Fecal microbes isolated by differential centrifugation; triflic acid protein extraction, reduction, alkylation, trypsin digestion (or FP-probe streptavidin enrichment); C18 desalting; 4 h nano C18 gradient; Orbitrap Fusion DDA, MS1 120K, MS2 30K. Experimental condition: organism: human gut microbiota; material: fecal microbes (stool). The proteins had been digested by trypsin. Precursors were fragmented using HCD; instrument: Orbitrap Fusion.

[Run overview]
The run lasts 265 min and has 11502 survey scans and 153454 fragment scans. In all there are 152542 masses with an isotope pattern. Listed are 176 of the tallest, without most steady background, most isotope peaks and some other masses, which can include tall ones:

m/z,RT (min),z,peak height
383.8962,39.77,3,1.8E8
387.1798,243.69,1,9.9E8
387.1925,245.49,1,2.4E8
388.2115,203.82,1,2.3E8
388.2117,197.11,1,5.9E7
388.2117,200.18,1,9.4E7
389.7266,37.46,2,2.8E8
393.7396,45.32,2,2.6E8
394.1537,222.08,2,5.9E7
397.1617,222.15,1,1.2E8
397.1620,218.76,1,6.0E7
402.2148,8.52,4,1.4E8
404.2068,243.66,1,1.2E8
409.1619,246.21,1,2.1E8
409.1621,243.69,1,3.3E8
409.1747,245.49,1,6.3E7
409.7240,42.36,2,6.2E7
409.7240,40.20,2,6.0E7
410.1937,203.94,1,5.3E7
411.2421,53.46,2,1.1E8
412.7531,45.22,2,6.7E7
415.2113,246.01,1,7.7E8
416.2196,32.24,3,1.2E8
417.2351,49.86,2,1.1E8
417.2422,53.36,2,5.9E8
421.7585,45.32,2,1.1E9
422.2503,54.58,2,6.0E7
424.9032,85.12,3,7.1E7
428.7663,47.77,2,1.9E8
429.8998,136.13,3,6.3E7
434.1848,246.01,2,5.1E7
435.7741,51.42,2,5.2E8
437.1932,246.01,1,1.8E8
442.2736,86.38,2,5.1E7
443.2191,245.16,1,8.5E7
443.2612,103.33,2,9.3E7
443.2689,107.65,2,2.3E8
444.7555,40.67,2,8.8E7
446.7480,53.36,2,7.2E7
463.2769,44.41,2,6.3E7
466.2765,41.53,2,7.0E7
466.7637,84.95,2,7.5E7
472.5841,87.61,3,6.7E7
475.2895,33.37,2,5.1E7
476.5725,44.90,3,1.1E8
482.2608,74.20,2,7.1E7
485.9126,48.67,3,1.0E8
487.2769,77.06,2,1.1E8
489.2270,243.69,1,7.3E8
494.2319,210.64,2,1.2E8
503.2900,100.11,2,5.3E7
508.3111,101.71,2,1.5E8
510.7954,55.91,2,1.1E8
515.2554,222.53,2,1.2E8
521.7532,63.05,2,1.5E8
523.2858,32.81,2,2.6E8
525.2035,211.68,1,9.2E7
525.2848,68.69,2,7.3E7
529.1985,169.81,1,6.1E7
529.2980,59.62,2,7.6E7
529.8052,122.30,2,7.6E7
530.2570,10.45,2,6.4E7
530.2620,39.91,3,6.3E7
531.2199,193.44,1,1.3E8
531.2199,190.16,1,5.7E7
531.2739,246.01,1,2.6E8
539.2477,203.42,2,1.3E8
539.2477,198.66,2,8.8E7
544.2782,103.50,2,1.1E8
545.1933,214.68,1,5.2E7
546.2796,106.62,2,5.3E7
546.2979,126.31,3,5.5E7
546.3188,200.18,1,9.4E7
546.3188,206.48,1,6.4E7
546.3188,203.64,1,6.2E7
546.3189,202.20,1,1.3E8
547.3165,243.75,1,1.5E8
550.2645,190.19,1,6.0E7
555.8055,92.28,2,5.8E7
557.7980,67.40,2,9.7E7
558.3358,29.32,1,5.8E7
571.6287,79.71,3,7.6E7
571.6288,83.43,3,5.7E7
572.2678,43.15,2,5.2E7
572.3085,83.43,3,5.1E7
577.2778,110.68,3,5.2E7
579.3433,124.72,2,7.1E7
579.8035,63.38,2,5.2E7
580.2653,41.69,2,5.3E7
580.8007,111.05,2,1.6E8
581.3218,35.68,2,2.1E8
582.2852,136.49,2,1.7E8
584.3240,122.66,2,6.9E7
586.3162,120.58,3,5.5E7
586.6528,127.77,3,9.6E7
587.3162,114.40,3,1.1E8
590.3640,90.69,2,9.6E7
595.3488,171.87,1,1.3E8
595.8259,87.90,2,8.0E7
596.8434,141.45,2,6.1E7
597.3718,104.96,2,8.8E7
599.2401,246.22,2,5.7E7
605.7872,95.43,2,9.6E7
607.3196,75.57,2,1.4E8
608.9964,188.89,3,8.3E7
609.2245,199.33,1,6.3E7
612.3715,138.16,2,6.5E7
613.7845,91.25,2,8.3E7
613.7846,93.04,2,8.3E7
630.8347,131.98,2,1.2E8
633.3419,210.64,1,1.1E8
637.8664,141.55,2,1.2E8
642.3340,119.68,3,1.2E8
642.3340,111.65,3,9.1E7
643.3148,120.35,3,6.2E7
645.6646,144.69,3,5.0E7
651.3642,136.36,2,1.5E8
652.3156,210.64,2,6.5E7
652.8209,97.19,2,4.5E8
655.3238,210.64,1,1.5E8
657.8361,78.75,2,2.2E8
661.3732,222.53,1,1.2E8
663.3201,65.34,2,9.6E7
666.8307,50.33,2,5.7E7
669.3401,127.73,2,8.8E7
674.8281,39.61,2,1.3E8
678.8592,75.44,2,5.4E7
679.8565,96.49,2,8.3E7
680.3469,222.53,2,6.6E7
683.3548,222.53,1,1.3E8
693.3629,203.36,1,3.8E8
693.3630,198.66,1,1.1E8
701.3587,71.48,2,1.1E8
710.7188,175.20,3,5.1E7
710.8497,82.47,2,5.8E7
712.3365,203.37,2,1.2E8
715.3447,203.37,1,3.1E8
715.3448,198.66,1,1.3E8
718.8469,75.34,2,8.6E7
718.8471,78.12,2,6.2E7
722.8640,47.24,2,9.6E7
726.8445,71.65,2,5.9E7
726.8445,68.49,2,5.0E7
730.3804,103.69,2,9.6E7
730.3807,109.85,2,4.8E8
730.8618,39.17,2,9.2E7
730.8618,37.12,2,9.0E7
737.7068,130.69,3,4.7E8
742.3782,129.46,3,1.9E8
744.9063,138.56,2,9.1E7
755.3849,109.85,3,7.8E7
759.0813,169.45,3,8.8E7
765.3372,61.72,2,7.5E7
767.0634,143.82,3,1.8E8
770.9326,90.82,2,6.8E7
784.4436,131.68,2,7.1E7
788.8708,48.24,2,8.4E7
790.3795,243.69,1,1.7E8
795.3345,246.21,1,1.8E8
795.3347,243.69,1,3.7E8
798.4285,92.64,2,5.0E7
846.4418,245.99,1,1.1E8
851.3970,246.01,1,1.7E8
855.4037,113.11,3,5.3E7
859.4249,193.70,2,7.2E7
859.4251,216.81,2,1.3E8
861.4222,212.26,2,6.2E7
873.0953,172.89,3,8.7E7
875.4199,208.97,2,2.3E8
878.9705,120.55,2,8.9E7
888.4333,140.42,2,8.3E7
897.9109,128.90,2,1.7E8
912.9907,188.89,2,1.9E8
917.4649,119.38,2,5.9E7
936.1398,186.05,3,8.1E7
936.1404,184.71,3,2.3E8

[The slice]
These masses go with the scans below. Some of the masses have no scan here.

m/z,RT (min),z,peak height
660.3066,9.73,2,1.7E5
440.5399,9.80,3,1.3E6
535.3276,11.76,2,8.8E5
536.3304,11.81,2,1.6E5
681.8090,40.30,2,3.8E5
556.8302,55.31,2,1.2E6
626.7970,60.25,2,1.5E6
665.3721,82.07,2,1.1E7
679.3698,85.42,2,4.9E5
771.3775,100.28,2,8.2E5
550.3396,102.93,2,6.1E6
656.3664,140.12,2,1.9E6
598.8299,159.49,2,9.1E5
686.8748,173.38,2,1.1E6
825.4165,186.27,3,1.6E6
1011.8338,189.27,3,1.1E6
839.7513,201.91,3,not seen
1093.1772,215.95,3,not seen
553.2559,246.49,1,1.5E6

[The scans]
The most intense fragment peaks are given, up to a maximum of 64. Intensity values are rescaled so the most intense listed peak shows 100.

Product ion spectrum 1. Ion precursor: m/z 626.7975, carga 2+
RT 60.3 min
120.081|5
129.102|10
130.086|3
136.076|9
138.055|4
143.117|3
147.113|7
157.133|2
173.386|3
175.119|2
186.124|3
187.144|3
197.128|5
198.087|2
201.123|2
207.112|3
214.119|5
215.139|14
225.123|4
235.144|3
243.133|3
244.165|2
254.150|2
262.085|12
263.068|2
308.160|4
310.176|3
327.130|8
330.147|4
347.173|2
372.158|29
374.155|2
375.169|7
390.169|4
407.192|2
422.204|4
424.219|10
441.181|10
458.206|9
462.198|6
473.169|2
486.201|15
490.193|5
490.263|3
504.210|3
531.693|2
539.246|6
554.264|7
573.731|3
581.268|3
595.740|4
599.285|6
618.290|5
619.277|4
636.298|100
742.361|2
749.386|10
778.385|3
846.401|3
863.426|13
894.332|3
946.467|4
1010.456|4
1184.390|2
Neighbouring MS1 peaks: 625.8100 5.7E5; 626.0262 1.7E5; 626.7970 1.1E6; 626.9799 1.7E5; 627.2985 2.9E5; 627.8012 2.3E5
Assigned peaks: 129.102: y1-H2O+ | 130.086: y1-NH3+ | 136.076: imm Y | 147.113: y1+ | 215.139: a2+ | 225.123: b2-H2O+ | 243.133: b2+ | 262.085: internal-M(ox)N | 310.176: y2+ | 327.130: internal-PDN | 372.158: b3-H2O+ | 375.169: internal-LM(ox)N | 390.169: b3+ | 407.192: y3-NH3+ | 424.219: y3+ | 486.201: b4-H2O+ | 490.193: internal-PDNY | 504.210: b4+ | 539.246: y4+ | 599.285: b5-H2O+ | 618.290: precursor-NH3++ | 619.277: y5-NH3+ | 636.298: y5+ | 749.386: y6+ | 846.401: y7-NH3+ | 863.426: y7+ | 946.467: y8-CH4SO+ | 1010.456: y8+
Peptide matches:
1. ELM(ox)NIPDNYK (99%)

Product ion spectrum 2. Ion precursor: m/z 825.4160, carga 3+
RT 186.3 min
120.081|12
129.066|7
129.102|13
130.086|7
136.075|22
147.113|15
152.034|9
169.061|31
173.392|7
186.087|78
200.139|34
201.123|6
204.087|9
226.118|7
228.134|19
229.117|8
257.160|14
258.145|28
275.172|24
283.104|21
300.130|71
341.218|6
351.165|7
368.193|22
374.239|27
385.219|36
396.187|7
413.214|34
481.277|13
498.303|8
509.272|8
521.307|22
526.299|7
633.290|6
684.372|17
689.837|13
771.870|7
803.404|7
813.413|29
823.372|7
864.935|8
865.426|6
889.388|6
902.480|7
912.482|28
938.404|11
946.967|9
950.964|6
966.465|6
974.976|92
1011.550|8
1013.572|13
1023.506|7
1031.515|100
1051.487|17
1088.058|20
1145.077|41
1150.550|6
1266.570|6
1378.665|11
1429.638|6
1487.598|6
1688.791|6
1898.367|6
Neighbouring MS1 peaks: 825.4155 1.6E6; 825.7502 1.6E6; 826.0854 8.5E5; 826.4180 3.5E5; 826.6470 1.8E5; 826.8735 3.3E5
Assigned peaks: 120.081: imm F | 129.102: y1-H2O+ | 130.086: y1-NH3+ | 136.075: imm Y | 147.113: y1+ | 169.061: b2-NH3+ | 186.087: b2+ | 200.139: internal-NI-CO | 201.123: internal-VE-CO | 228.134: internal-NI | 229.117: internal-VE | 257.160: y2-H2O+ | 258.145: y2-NH3+ | 275.172: y2+ | 283.104: b3-NH3+ | 300.130: b3+ | 341.218: internal-NIL | 374.239: y3+ | 385.219: a4+ | 396.187: b4-NH3+ | 413.214: b4+ | 498.303: a5+ | 509.272: b5-NH3+ | 521.307: y4+ | 526.299: b5+ | 684.372: y5+ | 813.413: y6+ | 864.935: y14++ | 902.480: b8+ | 912.482: y7+ | 966.465: y16-NH3++ | 974.976: y16++ | 1011.550: y8+ | 1031.515: y17++ | 1088.058: y18++ | 1145.077: y19++
Peptide matches:
1. GQNILGYRPYADDVVEYFVQK (99%)

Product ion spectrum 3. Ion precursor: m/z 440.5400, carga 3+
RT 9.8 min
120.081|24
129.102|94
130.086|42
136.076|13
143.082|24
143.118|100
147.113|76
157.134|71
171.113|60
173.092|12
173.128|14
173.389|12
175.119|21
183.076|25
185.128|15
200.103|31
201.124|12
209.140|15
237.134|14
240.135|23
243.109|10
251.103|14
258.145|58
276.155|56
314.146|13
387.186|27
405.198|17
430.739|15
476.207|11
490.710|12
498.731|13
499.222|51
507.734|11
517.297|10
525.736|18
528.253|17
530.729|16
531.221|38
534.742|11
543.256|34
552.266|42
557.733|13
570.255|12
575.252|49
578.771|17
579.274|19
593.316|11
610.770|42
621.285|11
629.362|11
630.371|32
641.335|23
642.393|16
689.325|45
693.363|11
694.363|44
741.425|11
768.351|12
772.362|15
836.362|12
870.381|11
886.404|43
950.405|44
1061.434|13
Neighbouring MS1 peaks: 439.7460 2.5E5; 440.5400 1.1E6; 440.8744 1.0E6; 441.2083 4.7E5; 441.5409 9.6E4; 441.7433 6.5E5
Assigned peaks: 120.081: imm F | 129.102: y1-H2O+ | 130.086: y1-NH3+ | 143.118: a2+ | 147.113: y1+ | 171.113: b2+ | 200.103: internal-AQ | 243.109: internal-QN | 258.145: y2-H2O+ | 276.155: y2+ | 314.146: internal-AQN | 387.186: y3-H2O+ | 405.198: y3+ | 530.729: y8-H2O++ | 531.221: y8-NH3++ | 543.256: y9-CH4SO++ | 552.266: y4+ | 575.252: y9++ | 689.325: y5+ | 768.351: b7+ | 772.362: y6-CH4SO+ | 836.362: y6+ | 886.404: y7-CH4SO+ | 950.405: y7+ | 1061.434: y8-NH3+
Peptide matches:
1. IGAQNM(ox)HFEEK (99%)

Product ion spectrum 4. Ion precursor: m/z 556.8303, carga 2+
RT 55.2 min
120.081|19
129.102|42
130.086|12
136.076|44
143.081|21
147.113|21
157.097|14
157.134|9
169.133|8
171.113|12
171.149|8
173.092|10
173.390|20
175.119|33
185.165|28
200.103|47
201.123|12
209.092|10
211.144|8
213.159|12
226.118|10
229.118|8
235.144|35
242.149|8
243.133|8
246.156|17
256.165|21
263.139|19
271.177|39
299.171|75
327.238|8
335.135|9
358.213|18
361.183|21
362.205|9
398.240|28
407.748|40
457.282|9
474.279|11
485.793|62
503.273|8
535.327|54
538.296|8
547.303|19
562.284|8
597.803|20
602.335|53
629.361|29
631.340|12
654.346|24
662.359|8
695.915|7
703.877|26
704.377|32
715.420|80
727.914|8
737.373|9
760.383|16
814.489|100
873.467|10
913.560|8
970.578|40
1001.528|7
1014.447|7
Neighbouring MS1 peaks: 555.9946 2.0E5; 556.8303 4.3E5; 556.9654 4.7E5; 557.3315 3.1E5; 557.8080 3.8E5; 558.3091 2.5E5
Assigned peaks: 129.102: internal-GV-CO | 143.081: b1+ | 157.097: internal-GV | 175.119: y1+ | 185.165: internal-VI-CO | 200.103: b2+ | 213.159: internal-VI | 242.149: internal-IQ | 256.165: internal-GVV | 271.177: a3+ | 299.171: b3+ | 358.213: y6++ | 398.240: b4+ | 407.748: y7++ | 457.282: y8++ | 474.279: y4+ | 485.793: y9++ | 602.335: y5+ | 715.420: y6+ | 814.489: y7+ | 913.560: y8+ | 970.578: y9+
Peptide matches:
1. (carb)-VGVVIQNGKR (85%)
2. none of these (15%)

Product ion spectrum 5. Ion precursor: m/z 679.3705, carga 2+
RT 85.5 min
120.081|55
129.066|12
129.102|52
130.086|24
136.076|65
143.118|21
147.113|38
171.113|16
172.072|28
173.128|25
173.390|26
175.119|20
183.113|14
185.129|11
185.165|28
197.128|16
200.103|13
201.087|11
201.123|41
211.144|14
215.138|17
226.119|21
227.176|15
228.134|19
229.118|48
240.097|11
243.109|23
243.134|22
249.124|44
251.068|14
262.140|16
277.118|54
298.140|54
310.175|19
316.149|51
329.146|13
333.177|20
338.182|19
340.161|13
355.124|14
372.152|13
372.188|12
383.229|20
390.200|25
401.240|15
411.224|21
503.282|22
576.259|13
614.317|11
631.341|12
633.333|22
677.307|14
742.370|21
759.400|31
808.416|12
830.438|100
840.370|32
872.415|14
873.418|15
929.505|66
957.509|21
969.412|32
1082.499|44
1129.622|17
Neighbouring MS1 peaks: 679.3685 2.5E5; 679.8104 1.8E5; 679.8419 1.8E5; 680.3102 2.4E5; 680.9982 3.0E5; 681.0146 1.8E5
Assigned peaks: 129.102: y1-H2O+ | 130.086: y1-NH3+ | 147.113: y1+ | 201.123: a2+ | 229.118: b2+ | 262.140: y2+ | 298.140: b3-H2O+ | 316.149: b3+ | 372.188: y3-H2O+ | 390.200: y3+ | 411.224: b4-H2O+ | 503.282: y4+ | 614.317: y5-NH3+ | 631.341: y5+ | 742.370: y6-NH3+ | 759.400: y6+ | 830.438: y7+ | 929.505: y8+ | 1129.622: y10+
Peptide matches:
1. LDSLVAQQLQS(fo)K (90%)

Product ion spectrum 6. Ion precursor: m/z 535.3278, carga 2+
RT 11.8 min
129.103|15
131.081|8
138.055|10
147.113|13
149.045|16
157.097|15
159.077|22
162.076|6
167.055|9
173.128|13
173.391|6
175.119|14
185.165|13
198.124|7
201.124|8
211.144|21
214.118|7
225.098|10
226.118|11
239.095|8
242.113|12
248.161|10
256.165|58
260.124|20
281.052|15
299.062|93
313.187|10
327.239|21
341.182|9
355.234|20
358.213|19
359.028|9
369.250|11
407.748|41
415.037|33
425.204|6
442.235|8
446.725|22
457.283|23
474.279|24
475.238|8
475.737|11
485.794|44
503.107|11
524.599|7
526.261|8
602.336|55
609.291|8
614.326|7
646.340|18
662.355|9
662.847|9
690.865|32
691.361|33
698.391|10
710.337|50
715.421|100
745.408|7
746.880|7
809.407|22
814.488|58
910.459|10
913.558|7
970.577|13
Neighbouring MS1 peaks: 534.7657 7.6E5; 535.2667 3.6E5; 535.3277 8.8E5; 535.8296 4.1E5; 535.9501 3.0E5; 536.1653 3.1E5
Compared with scan 4, this peptide measures about 43.00 Da lighter. Shared peaks include that scan's y6+, y6++, y7+, y7++, y8+, y8++, y9+ and y9++. Moved by the same mass: that scan's b2+ to 157.097, b3+ to 256.165, b4+ to 355.234.
Assigned peaks: 129.103: a2+ | 157.097: b2+ | 175.119: y1+ | 256.165: b3+ | 327.239: a4+ | 355.234: b4+ | 358.213: y6++ | 369.250: internal-GVVI | 407.748: y7++ | 457.283: y8++ | 474.279: y4+ | 485.794: y9++ | 602.336: y5+ | 698.391: y6-NH3+ | 715.421: y6+ | 814.488: y7+ | 913.558: y8+ | 970.577: y9+
Peptide matches:
1. VGVVIQNGKR (95%)
Likely interfering peptide: TGTVTM(ox)DVTK (2+, m/z 534.77): 147.113: y1+ | 159.077: b2+ | 248.161: y2+ | 260.124: b3+ | 609.291: y5+ | 710.337: y6+ | 809.407: y7+ | 910.459: y8+

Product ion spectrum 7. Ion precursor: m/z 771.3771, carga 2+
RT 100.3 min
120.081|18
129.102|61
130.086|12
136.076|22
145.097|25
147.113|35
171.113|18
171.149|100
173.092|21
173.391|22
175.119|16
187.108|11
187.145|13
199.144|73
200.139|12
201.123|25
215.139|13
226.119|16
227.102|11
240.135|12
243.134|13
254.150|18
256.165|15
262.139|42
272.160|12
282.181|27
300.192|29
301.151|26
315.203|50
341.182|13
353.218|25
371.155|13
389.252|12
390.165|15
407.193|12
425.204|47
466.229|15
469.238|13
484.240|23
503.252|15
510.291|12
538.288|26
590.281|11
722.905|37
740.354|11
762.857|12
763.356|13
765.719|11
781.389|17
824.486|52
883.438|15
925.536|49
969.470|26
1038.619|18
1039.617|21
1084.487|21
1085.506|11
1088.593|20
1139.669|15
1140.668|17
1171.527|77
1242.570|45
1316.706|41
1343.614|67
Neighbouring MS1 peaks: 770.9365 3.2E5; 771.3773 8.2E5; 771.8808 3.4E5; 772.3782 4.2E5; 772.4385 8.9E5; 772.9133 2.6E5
Assigned peaks: 129.102: y1-H2O+ | 130.086: y1-NH3+ | 136.076: imm Y | 145.097: internal-TA-CO | 147.113: y1+ | 171.149: a2+ | 173.092: internal-TA | 199.144: b2+ | 201.123: internal-VT | 254.150: internal-VTA-H2O | 262.139: y2+ | 272.160: internal-VTA | 282.181: b3-H2O+ | 300.192: b3+ | 353.218: b4-H2O+ | 407.193: y3-H2O+ | 425.204: y3+ | 538.288: y4+ | 762.857: precursor-NH3++ | 763.356: precursor-NH3++ M+1 | 781.389: y6+ | 969.470: y8+ | 1084.487: y9+ | 1171.527: y10+ | 1242.570: y11+ | 1343.614: y12+
Peptide matches:
1. VVTASDSTGWIYDK (99%)

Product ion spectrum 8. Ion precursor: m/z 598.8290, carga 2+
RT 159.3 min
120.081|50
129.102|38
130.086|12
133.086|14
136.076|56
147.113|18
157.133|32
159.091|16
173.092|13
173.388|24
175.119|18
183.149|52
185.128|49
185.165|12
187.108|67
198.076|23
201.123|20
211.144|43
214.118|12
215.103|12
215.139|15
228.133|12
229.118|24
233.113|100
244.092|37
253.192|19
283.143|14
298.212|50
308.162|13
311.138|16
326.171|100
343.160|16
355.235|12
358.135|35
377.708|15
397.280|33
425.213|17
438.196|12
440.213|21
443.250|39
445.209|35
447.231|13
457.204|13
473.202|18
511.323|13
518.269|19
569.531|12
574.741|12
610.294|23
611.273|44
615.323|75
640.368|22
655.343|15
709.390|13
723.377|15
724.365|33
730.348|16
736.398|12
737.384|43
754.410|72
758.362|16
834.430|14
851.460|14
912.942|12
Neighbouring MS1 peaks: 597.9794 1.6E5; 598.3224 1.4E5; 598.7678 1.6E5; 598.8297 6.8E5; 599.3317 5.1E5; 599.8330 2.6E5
Assigned peaks: 157.133: a2+ | 185.128: b2+ | 215.103: y2-H2O+ | 233.113: y2+ | 298.212: b3+ | 326.171: internal-PLD | 343.160: internal-VNE | 358.135: internal-NEN | 397.280: b4+ | 440.213: internal-NPLD | 443.250: y4+ | 457.204: internal-VNEN | 511.323: b5+ | 640.368: b6+ | 736.398: b7-H2O+ | 737.384: b7-NH3+ | 754.410: b7+ | 834.430: b8-NH3+ | 851.460: b8+
Peptide matches:
1. LALVNENPLDV (99%)

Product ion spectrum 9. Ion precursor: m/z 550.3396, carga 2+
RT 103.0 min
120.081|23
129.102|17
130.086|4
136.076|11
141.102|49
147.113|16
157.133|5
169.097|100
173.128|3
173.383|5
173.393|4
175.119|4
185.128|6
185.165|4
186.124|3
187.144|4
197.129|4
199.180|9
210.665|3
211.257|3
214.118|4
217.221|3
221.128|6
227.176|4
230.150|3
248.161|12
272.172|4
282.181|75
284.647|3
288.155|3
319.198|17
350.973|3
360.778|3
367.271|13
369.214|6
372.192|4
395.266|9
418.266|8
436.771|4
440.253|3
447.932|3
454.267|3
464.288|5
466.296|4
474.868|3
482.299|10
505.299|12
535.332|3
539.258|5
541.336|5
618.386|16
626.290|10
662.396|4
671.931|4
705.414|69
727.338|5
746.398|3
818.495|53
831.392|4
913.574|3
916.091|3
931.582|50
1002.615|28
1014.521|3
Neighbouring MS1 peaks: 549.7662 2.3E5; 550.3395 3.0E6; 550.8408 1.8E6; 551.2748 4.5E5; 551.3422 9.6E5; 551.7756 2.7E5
Assigned peaks: 129.102: y1-H2O+ | 130.086: y1-NH3+ | 141.102: a2+ | 147.113: y1+ | 157.133: internal-AL-CO | 169.097: b2+ | 185.128: internal-AL | 199.180: internal-LL-CO | 227.176: internal-LL | 230.150: y2-H2O+ | 248.161: y2+ | 282.181: b3+ | 288.155: internal-SLS | 319.198: y3+ | 367.271: a4+ | 395.266: b4+ | 418.266: y4+ | 464.288: b5-H2O+ | 466.296: y9++ | 482.299: b5+ | 505.299: y5+ | 541.336: precursor-H2O++ | 618.386: y6+ | 705.414: y7+ | 818.495: y8+ | 913.574: y9-H2O+ | 931.582: y9+ | 1002.615: y10+
Peptide matches:
1. PALLSLSVATK (50%)
2. PALLSISVATK (50%)

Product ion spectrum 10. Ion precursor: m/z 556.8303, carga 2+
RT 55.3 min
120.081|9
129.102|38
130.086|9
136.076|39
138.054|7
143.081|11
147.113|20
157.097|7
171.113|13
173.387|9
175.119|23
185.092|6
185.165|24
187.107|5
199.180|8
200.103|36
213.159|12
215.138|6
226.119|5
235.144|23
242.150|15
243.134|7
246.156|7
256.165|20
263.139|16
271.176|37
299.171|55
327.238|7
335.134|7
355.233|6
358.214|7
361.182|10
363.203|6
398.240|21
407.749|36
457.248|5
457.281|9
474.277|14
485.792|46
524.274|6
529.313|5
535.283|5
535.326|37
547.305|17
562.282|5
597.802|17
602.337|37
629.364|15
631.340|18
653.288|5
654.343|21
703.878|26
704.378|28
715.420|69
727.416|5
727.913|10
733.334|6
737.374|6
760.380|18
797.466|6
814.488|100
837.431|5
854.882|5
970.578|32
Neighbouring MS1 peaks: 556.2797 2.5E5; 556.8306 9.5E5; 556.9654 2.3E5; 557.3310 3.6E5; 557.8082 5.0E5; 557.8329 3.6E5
Same precursor as scan 4 and at about the same time. Shared peaks include that scan's y5+, y6+, y6++, y7+, y7++, y8++, y9+ and y9++.
Assigned peaks: 129.102: internal-GV-CO | 143.081: b1+ | 157.097: internal-GV | 175.119: y1+ | 185.165: internal-VI-CO | 200.103: b2+ | 213.159: internal-VI | 242.150: internal-IQ | 256.165: internal-GVV | 271.176: a3+ | 299.171: b3+ | 358.214: y6++ | 398.240: b4+ | 407.749: y7++ | 457.248: y4-NH3+ | 457.281: y8++ | 474.277: y4+ | 485.792: y9++ | 602.337: y5+ | 715.420: y6+ | 797.466: y7-NH3+ | 814.488: y7+ | 970.578: y9+
Peptide matches:
1. (carb)-VGVVIQNGKR (90%)

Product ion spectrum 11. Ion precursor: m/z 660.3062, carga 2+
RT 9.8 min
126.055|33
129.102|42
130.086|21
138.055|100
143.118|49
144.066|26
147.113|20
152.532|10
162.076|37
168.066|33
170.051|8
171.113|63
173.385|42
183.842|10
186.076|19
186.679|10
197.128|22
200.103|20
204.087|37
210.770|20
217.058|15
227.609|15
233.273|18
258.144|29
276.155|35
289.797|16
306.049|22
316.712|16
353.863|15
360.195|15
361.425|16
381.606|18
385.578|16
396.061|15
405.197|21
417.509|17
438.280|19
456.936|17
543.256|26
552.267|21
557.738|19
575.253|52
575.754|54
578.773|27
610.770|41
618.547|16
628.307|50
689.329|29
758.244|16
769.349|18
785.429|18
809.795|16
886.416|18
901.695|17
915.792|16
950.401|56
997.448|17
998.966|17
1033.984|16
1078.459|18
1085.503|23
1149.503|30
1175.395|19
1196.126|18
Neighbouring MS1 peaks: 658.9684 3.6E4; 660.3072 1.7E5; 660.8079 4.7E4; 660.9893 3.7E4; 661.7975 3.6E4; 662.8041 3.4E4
The same neutral mass as scan 3, at another charge and at about the same time. Shared peaks include that scan's b2+, y1+, y2+, y3+, y4+, y5+, y7+ and y9++.
Assigned peaks: 129.102: y1-H2O+ | 130.086: y1-NH3+ | 143.118: a2+ | 147.113: y1+ | 171.113: b2+ | 258.144: y2-H2O+ | 276.155: y2+ | 405.197: y3+ | 543.256: y9-CH4SO++ | 552.267: y4+ | 575.253: y9++ | 575.754: y9++ M+1 | 628.307: precursor-CH4SO++ | 689.329: y5+ | 950.401: y7+ | 1078.459: y8+ | 1085.503: y9-CH4SO+ | 1149.503: y9+
Peptide matches:
1. IGAQNM(ox)HFEEK (99%)

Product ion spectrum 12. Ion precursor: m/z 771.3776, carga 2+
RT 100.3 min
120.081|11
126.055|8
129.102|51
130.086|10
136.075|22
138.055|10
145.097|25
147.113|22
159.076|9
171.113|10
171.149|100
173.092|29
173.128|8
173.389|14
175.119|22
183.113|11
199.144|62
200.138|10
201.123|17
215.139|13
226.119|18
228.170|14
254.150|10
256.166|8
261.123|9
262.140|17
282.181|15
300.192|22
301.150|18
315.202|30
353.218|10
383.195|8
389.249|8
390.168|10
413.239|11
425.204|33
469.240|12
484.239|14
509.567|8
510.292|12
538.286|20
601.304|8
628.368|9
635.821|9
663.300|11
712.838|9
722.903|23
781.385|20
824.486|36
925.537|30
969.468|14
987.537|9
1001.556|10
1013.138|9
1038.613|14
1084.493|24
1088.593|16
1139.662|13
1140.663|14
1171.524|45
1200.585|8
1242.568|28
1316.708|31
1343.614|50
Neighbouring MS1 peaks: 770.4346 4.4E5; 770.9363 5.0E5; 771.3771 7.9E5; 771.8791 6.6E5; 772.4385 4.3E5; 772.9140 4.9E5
The same precursor as scan 7 and at about the same time. Shared peaks include that scan's y3+, y4+, y6+, y8+, y9+, y10+, y11+ and y12+.
Assigned peaks: 129.102: y1-H2O+ | 130.086: y1-NH3+ | 136.075: imm Y | 145.097: internal-TA-CO | 147.113: y1+ | 159.076: internal-AS | 171.149: a2+ | 173.092: internal-TA | 173.128: internal-VT-CO | 183.113: internal-VT-H2O | 199.144: b2+ | 201.123: internal-VT | 262.140: y2+ | 282.181: b3-H2O+ | 300.192: b3+ | 353.218: b4-H2O+ | 425.204: y3+ | 538.286: y4+ | 663.300: y12-H2O++ | 712.838: y13-H2O++ | 781.385: y6+ | 969.468: y8+ | 1084.493: y9+ | 1171.524: y10+ | 1242.568: y11+ | 1343.614: y12+
Peptide matches:
1. VVTASDSTGWIYDK (99%)

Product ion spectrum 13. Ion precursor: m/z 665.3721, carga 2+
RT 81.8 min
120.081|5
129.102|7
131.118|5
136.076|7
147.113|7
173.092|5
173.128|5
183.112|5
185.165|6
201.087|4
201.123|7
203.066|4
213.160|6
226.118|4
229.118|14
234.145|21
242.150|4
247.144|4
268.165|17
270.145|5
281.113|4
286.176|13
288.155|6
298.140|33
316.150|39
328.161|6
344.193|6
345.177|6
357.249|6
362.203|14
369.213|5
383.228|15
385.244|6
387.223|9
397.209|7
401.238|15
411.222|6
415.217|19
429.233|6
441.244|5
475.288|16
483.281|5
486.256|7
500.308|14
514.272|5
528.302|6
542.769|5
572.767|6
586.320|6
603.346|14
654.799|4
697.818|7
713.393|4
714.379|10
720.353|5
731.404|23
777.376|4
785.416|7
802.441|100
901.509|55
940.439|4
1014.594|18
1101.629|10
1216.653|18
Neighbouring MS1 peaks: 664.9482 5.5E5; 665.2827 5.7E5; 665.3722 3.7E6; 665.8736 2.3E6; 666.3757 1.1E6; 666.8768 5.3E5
Relative to scan 5, the neutral mass is about 28.00 Da lighter. Recurring here: scan 5's b2+, b3+ and y1+. Moved by the same mass: scan 5's y2+ to 234.145, y3+ to 362.203, y4+ to 475.288, y5+ to 603.346, y6+ to 731.404.
Assigned peaks: 129.102: y1-H2O+ | 147.113: y1+ | 185.165: internal-LV-CO | 201.123: a2+ | 203.066: internal-DS | 213.160: internal-LV | 229.118: b2+ | 234.145: y2+ | 242.150: internal-QL | 288.155: a3+ | 298.140: b3-H2O+ | 316.150: b3+ | 328.161: internal-AQQ | 344.193: y3-H2O+ | 345.177: y3-NH3+ | 362.203: y3+ | 401.238: a4+ | 411.222: b4-H2O+ | 415.217: internal-DSLV | 429.233: b4+ | 441.244: internal-AQQL | 475.288: y4+ | 500.308: a5+ | 528.302: b5+ | 586.320: y5-NH3+ | 603.346: y5+ | 713.393: y6-H2O+ | 714.379: y6-NH3+ | 731.404: y6+ | 785.416: y7-NH3+ | 802.441: y7+ | 901.509: y8+ | 1014.594: y9+ | 1101.629: y10+ | 1216.653: y11+
Peptide matches:
1. LDSLVAQQLQSK (99%)

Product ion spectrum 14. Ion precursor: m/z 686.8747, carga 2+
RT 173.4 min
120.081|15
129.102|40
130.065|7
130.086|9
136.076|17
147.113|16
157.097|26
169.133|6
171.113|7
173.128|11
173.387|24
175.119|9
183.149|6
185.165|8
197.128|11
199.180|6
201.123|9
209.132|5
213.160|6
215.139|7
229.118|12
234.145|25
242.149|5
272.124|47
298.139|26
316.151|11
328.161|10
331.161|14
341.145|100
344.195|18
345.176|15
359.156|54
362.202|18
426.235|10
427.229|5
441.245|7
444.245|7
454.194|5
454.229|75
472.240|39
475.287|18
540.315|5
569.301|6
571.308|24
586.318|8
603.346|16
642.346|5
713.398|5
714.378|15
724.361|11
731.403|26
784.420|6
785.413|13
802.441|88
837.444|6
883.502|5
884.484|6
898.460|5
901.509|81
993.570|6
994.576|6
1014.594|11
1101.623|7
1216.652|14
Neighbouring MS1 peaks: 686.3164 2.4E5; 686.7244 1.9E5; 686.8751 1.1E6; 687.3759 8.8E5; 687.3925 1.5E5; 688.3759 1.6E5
Relative to scan 13, this peptide measures about 43.01 Da heavier. Recurring here: scan 13's y4+, y5+, y6+, y7+, y8+, y9+, y10+ and y11+. Shifted by that mass: scan 13's b2+ to 272.124, b3+ to 359.156, b4+ to 472.240, b5+ to 571.308.
Assigned peaks: 129.102: a1+ | 130.086: y1-NH3+ | 147.113: y1+ | 157.097: b1+ | 171.113: internal-VA | 173.128: internal-SL-CO | 185.165: internal-LV-CO | 201.123: internal-SL | 213.160: internal-LV | 234.145: y2+ | 242.149: internal-QL | 272.124: b2+ | 298.139: internal-DSL-H2O | 316.151: internal-DSL | 328.161: internal-AQQ | 331.161: a3+ | 341.145: b3-H2O+ | 344.195: y3-H2O+ | 345.176: y3-NH3+ | 359.156: b3+ | 362.202: y3+ | 427.229: internal-VAQQ | 441.245: internal-AQQL | 444.245: a4+ | 454.229: b4-H2O+ | 472.240: b4+ | 475.287: y4+ | 571.308: b5+ | 586.318: y5-NH3+ | 603.346: y5+ | 642.346: b6+ | 713.398: y6-H2O+ | 714.378: y6-NH3+ | 731.403: y6+ | 785.413: y7-NH3+ | 802.441: y7+ | 883.502: y8-H2O+ | 884.484: y8-NH3+ | 898.460: b8+ | 901.509: y8+ | 1014.594: y9+ | 1101.623: y10+ | 1216.652: y11+
Peptide matches:
1. (carb)-LDSLVAQQLQSK (90%)

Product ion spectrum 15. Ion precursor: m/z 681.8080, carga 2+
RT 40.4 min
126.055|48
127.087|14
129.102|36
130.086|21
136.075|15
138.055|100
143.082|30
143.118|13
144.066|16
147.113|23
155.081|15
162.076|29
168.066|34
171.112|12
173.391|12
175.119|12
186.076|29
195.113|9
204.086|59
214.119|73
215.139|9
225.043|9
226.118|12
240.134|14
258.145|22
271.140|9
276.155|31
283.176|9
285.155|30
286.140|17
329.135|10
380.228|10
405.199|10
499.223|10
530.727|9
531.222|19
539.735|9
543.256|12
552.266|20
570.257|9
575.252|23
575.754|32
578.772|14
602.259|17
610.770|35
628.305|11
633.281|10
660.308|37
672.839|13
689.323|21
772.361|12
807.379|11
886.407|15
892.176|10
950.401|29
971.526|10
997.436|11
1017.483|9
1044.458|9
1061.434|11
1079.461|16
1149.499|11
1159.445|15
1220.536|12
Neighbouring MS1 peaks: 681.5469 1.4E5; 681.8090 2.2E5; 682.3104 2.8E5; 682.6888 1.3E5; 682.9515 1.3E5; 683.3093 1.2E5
Against scan 3, this peptide measures about 43.00 Da heavier. Shared peaks include that scan's y1+, y2+, y3+, y4+, y5+, y7+ and y9++. Shifted by that mass: scan 3's b2+ to 214.119.
Assigned peaks: 129.102: a1+ | 130.086: y1-NH3+ | 147.113: y1+ | 214.119: b2+ | 258.145: y2-H2O+ | 276.155: y2+ | 285.155: b3+ | 405.199: y3+ | 530.727: y8-H2O++ | 531.222: y8-NH3++ | 539.735: y8++ | 543.256: y9-CH4SO++ | 552.266: y4+ | 575.252: y9++ | 575.754: y9++ M+1 | 689.323: y5+ | 772.361: y6-CH4SO+ | 886.407: y7-CH4SO+ | 950.401: y7+ | 1061.434: y8-NH3+ | 1149.499: y9+
Peptide matches:
1. (carb)-IGAQNM(ox)HFEEK (80%)
2. none of these (20%)

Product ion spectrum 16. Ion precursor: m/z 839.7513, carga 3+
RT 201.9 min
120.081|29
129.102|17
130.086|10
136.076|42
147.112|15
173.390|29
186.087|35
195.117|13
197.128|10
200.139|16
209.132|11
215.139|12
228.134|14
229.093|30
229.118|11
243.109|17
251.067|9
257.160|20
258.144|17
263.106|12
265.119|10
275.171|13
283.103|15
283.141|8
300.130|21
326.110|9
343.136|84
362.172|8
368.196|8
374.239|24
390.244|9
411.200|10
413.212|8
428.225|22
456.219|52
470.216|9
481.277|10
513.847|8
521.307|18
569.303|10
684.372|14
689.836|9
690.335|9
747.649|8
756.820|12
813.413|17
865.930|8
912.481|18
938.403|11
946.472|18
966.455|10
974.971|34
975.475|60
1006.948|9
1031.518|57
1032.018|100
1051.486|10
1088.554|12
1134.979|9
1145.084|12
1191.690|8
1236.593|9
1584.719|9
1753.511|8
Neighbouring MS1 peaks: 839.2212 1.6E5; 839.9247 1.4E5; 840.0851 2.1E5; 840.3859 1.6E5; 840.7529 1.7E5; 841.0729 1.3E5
Compared with scan 2, the neutral mass is about 43.01 Da heavier. Shared peaks include that scan's y3+, y4+, y5+, y6+, y7+, y16++, y17++ and y19++. Shifted by that mass: that scan's b2+ to 229.093, b3+ to 343.136, b4+ to 456.219, b5+ to 569.303.
Assigned peaks: 120.081: imm F | 129.102: y1-H2O+ | 130.086: y1-NH3+ | 136.076: imm Y | 147.112: y1+ | 200.139: internal-NI-CO | 228.134: internal-NI | 229.093: b2+ | 229.118: internal-VE | 243.109: internal-QN | 257.160: y2-H2O+ | 258.144: y2-NH3+ | 275.171: y2+ | 326.110: b3-NH3+ | 343.136: b3+ | 374.239: y3+ | 428.225: a4+ | 456.219: b4+ | 521.307: y4+ | 569.303: b5+ | 684.372: y5+ | 813.413: y6+ | 912.481: y7+ | 946.472: y15++ | 966.455: y16-NH3++ | 974.971: y16++ | 975.475: y16++ M+1 | 1031.518: y17++ | 1032.018: y17++ M+1 | 1145.084: y19++
Peptide matches:
1. (carb)-GQNILGYRPYADDVVEYFVQK (85%)
2. none of these (15%)

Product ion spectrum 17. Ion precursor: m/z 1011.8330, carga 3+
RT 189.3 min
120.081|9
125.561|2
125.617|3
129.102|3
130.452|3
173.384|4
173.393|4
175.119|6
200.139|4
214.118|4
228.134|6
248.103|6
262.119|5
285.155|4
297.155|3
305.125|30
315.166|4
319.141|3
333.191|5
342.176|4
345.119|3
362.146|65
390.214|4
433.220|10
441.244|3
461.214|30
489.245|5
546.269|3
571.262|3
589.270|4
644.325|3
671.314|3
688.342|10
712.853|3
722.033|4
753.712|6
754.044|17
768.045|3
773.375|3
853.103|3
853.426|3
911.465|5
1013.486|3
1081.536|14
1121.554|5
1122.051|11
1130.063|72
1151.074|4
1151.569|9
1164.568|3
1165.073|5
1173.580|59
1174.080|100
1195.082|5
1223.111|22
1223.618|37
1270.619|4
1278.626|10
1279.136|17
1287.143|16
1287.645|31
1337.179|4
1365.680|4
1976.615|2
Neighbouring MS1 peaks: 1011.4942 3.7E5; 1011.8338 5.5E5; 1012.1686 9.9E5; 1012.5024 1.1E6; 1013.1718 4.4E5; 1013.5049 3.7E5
Assigned peaks: 120.081: imm F | 175.119: y1+ | 200.139: internal-VQ-CO | 214.118: internal-NV | 228.134: internal-VQ | 248.103: b2+ | 262.119: internal-FGG | 285.155: internal-GVQ | 297.155: internal-QVS-H2O | 305.125: b3+ | 315.166: internal-QVS | 342.176: internal-GGVQ | 362.146: b4+ | 433.220: a5+ | 461.214: b5+ | 571.262: b6-H2O+ | 589.270: b6+ | 644.325: y9++ | 671.314: b7-NH3+ | 688.342: b7+ | 712.853: y10++ | 773.375: y5+ | 911.465: y14++ | 1081.536: y17++ | 1121.554: y18-NH3++ | 1122.051: b21-H2O++ | 1130.063: y18++ | 1164.568: y19-H2O++ | 1165.073: y19-NH3++ | 1223.111: y20++ | 1223.618: y20++ M+1 | 1270.619: y9-NH3+ | 1278.626: y21-NH3++ | 1279.136: y21-NH3++ M+1 | 1287.143: y21++ | 1287.645: y9+ | 1365.680: b24++
Peptide matches:
1. (carb)-GFGGVQVSPPNENVAIHNPFRPWWER (90%)

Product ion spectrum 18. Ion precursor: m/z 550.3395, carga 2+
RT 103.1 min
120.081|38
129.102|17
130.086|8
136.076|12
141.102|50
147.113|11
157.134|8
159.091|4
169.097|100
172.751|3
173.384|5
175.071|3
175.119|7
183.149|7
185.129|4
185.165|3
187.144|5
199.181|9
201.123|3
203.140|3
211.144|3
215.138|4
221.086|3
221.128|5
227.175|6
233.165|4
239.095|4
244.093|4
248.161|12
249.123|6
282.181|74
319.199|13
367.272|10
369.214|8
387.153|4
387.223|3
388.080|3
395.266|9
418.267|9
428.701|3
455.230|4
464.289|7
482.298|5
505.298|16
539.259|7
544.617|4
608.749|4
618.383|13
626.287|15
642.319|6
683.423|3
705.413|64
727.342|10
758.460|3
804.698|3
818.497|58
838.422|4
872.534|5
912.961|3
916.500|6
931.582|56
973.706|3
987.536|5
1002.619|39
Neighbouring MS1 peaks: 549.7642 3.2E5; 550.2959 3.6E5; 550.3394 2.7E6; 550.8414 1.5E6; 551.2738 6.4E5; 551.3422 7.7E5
Assigned peaks: 129.102: y1-H2O+ | 130.086: y1-NH3+ | 141.102: a2+ | 147.113: y1+ | 157.134: internal-AL-CO | 169.097: b2+ | 185.129: internal-AL | 199.181: internal-LL-CO | 201.123: internal-LS | 227.175: internal-LL | 248.161: y2+ | 282.181: b3+ | 319.199: y3+ | 367.272: a4+ | 387.223: internal-SLSV | 395.266: b4+ | 418.267: y4+ | 464.289: b5-H2O+ | 482.298: b5+ | 505.298: y5+ | 618.383: y6+ | 705.413: y7+ | 818.497: y8+ | 931.582: y9+ | 1002.619: y10+
Peptide matches:
1. PALLSLSVATK (50%)
2. PALLSISVATK (50%)

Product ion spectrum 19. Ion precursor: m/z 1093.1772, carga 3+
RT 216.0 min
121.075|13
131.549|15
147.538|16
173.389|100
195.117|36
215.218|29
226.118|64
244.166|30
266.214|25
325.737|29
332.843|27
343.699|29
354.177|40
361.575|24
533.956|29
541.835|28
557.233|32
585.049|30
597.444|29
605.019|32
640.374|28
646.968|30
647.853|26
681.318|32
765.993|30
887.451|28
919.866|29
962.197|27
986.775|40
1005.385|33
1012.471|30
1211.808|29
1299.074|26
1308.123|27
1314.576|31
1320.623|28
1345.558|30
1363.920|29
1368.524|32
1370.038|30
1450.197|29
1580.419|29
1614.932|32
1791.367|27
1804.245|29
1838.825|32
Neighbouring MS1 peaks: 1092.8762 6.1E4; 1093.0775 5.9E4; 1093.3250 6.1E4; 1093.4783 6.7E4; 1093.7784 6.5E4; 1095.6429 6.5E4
Assigned peaks: none made
Peptide matches: unknown

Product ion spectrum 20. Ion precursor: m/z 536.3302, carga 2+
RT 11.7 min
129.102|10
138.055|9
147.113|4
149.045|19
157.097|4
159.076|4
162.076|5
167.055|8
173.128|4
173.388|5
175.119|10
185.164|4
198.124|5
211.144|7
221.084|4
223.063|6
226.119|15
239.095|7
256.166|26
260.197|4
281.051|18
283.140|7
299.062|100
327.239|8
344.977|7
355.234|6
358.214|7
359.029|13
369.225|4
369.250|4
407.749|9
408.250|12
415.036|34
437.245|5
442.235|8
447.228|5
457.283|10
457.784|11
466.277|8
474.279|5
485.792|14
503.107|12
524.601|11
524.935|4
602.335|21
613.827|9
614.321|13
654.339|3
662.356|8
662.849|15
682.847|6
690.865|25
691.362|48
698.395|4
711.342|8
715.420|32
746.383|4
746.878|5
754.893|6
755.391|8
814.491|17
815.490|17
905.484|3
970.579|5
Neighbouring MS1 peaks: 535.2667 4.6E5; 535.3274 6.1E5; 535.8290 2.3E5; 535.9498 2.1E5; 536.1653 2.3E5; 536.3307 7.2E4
Assigned peaks: 129.102: a2+ | 157.097: b2+ | 175.119: y1+ | 256.166: b3+ | 327.239: a4+ | 355.234: b4+ | 358.214: y6++ | 369.250: internal-GVVI | 407.749: y7++ | 408.250: y7++ M+1 | 457.283: y8++ | 457.784: y8++ M+1 | 474.279: y4+ | 485.792: y9++ | 602.335: y5+ | 698.395: y6-NH3+ | 715.420: y6+ | 814.491: y7+ | 815.490: y7+ M+1 | 970.579: y9+
Peptide matches:
1. VGVVIQNGKR picked at isotope +2 (99%)

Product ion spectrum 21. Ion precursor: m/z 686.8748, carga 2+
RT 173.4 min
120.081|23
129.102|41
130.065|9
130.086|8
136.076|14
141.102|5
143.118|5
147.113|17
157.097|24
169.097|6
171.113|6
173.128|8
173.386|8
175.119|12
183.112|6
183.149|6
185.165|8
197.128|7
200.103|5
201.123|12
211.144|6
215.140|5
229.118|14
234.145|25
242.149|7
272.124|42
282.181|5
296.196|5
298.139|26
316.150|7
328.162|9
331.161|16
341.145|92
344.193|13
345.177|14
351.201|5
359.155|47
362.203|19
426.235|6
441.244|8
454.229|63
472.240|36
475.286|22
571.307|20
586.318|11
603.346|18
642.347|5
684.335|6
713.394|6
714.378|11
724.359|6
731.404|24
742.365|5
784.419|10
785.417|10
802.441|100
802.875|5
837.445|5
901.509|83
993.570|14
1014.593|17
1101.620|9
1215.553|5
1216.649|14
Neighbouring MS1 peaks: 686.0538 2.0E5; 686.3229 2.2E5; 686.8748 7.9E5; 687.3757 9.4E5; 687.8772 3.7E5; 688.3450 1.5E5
Same precursor as scan 14 and at about the same time. Recurring here: that scan's y4+, y5+, y6+, y7+, y8+, y9+, y10+ and y11+.
Assigned peaks: 129.102: a1+ | 130.086: y1-NH3+ | 143.118: internal-VA-CO | 147.113: y1+ | 157.097: b1+ | 171.113: internal-VA | 173.128: internal-SL-CO | 183.112: internal-SL-H2O | 200.103: internal-AQ | 201.123: internal-SL | 234.145: y2+ | 242.149: internal-QL | 272.124: b2+ | 298.139: internal-DSL-H2O | 316.150: internal-DSL | 328.162: internal-AQQ | 331.161: a3+ | 341.145: b3-H2O+ | 344.193: y3-H2O+ | 345.177: y3-NH3+ | 359.155: b3+ | 362.203: y3+ | 441.244: internal-AQQL | 454.229: b4-H2O+ | 472.240: b4+ | 475.286: y4+ | 571.307: b5+ | 586.318: y5-NH3+ | 603.346: y5+ | 642.347: b6+ | 713.394: y6-H2O+ | 714.378: y6-NH3+ | 731.404: y6+ | 785.417: y7-NH3+ | 802.441: y7+ | 901.509: y8+ | 1014.593: y9+ | 1101.620: y10+ | 1216.649: y11+
Peptide matches:
1. (carb)-LDSLVAQQLQSK (90%)

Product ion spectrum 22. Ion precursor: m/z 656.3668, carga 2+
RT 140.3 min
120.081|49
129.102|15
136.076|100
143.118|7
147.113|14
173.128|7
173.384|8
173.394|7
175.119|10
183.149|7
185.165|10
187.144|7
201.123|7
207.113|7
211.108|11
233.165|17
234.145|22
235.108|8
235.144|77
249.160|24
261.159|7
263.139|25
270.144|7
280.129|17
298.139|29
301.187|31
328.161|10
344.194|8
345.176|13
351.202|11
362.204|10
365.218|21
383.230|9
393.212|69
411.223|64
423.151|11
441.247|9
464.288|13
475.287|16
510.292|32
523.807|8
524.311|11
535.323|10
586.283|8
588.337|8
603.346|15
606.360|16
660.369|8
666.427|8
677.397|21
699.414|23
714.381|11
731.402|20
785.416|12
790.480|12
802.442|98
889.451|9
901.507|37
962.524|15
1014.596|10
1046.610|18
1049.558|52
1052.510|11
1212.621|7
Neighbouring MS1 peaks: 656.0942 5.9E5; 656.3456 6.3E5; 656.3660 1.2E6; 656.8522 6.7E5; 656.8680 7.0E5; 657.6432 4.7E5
Against scan 13, the neutral mass is about 18.01 Da lighter. The peaks in common include scan 13's y2+, y3+, y4+, y5+, y6+, y7+, y8+ and y9+. Shifted by that mass: that scan's b2+ to 211.108, b3+ to 298.139, b4+ to 411.223, b5+ to 510.292.
Assigned peaks: 129.102: y1-H2O+ | 147.113: y1+ | 173.128: internal-SL-CO | 201.123: internal-SL | 211.108: b2+ | 234.145: y2+ | 270.144: a3+ | 280.129: b3-H2O+ | 298.139: b3+ | 328.161: internal-AQQ | 344.194: y3-H2O+ | 345.176: y3-NH3+ | 362.204: y3+ | 383.230: a4+ | 393.212: b4-H2O+ | 411.223: b4+ | 441.247: internal-AQQL | 475.287: y4+ | 510.292: b5+ | 603.346: y5+ | 714.381: y6-NH3+ | 731.402: y6+ | 785.416: y7-NH3+ | 802.442: y7+ | 901.507: y8+ | 1014.596: y9+
Peptide matches:
1. LD(-h2o)SLVAQQLQSK (85%)
2. none of these (15%)

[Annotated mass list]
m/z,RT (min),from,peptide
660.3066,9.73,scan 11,IGAQNM(ox)HFEEK
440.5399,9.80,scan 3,IGAQNM(ox)HFEEK
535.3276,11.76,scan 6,VGVVIQNGKR
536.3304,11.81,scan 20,VGVVIQNGKR picked at isotope +2
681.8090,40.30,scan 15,(carb)-IGAQNM(ox)HFEEK (uncertain)
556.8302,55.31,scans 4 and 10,(carb)-VGVVIQNGKR
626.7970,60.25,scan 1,ELM(ox)NIPDNYK
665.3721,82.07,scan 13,LDSLVAQQLQSK
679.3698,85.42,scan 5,LDSLVAQQLQS(fo)K
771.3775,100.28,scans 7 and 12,VVTASDSTGWIYDK
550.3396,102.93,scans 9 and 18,PALLSLSVATK (I or L uncertain)
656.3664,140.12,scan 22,LD(-h2o)SLVAQQLQSK
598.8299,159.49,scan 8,LALVNENPLDV
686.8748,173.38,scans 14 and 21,(carb)-LDSLVAQQLQSK
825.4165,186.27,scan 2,GQNILGYRPYADDVVEYFVQK
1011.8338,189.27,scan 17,(carb)-GFGGVQVSPPNENVAIHNPFRPWWER
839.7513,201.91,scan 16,(carb)-GQNILGYRPYADDVVEYFVQK
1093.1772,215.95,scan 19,unassigned
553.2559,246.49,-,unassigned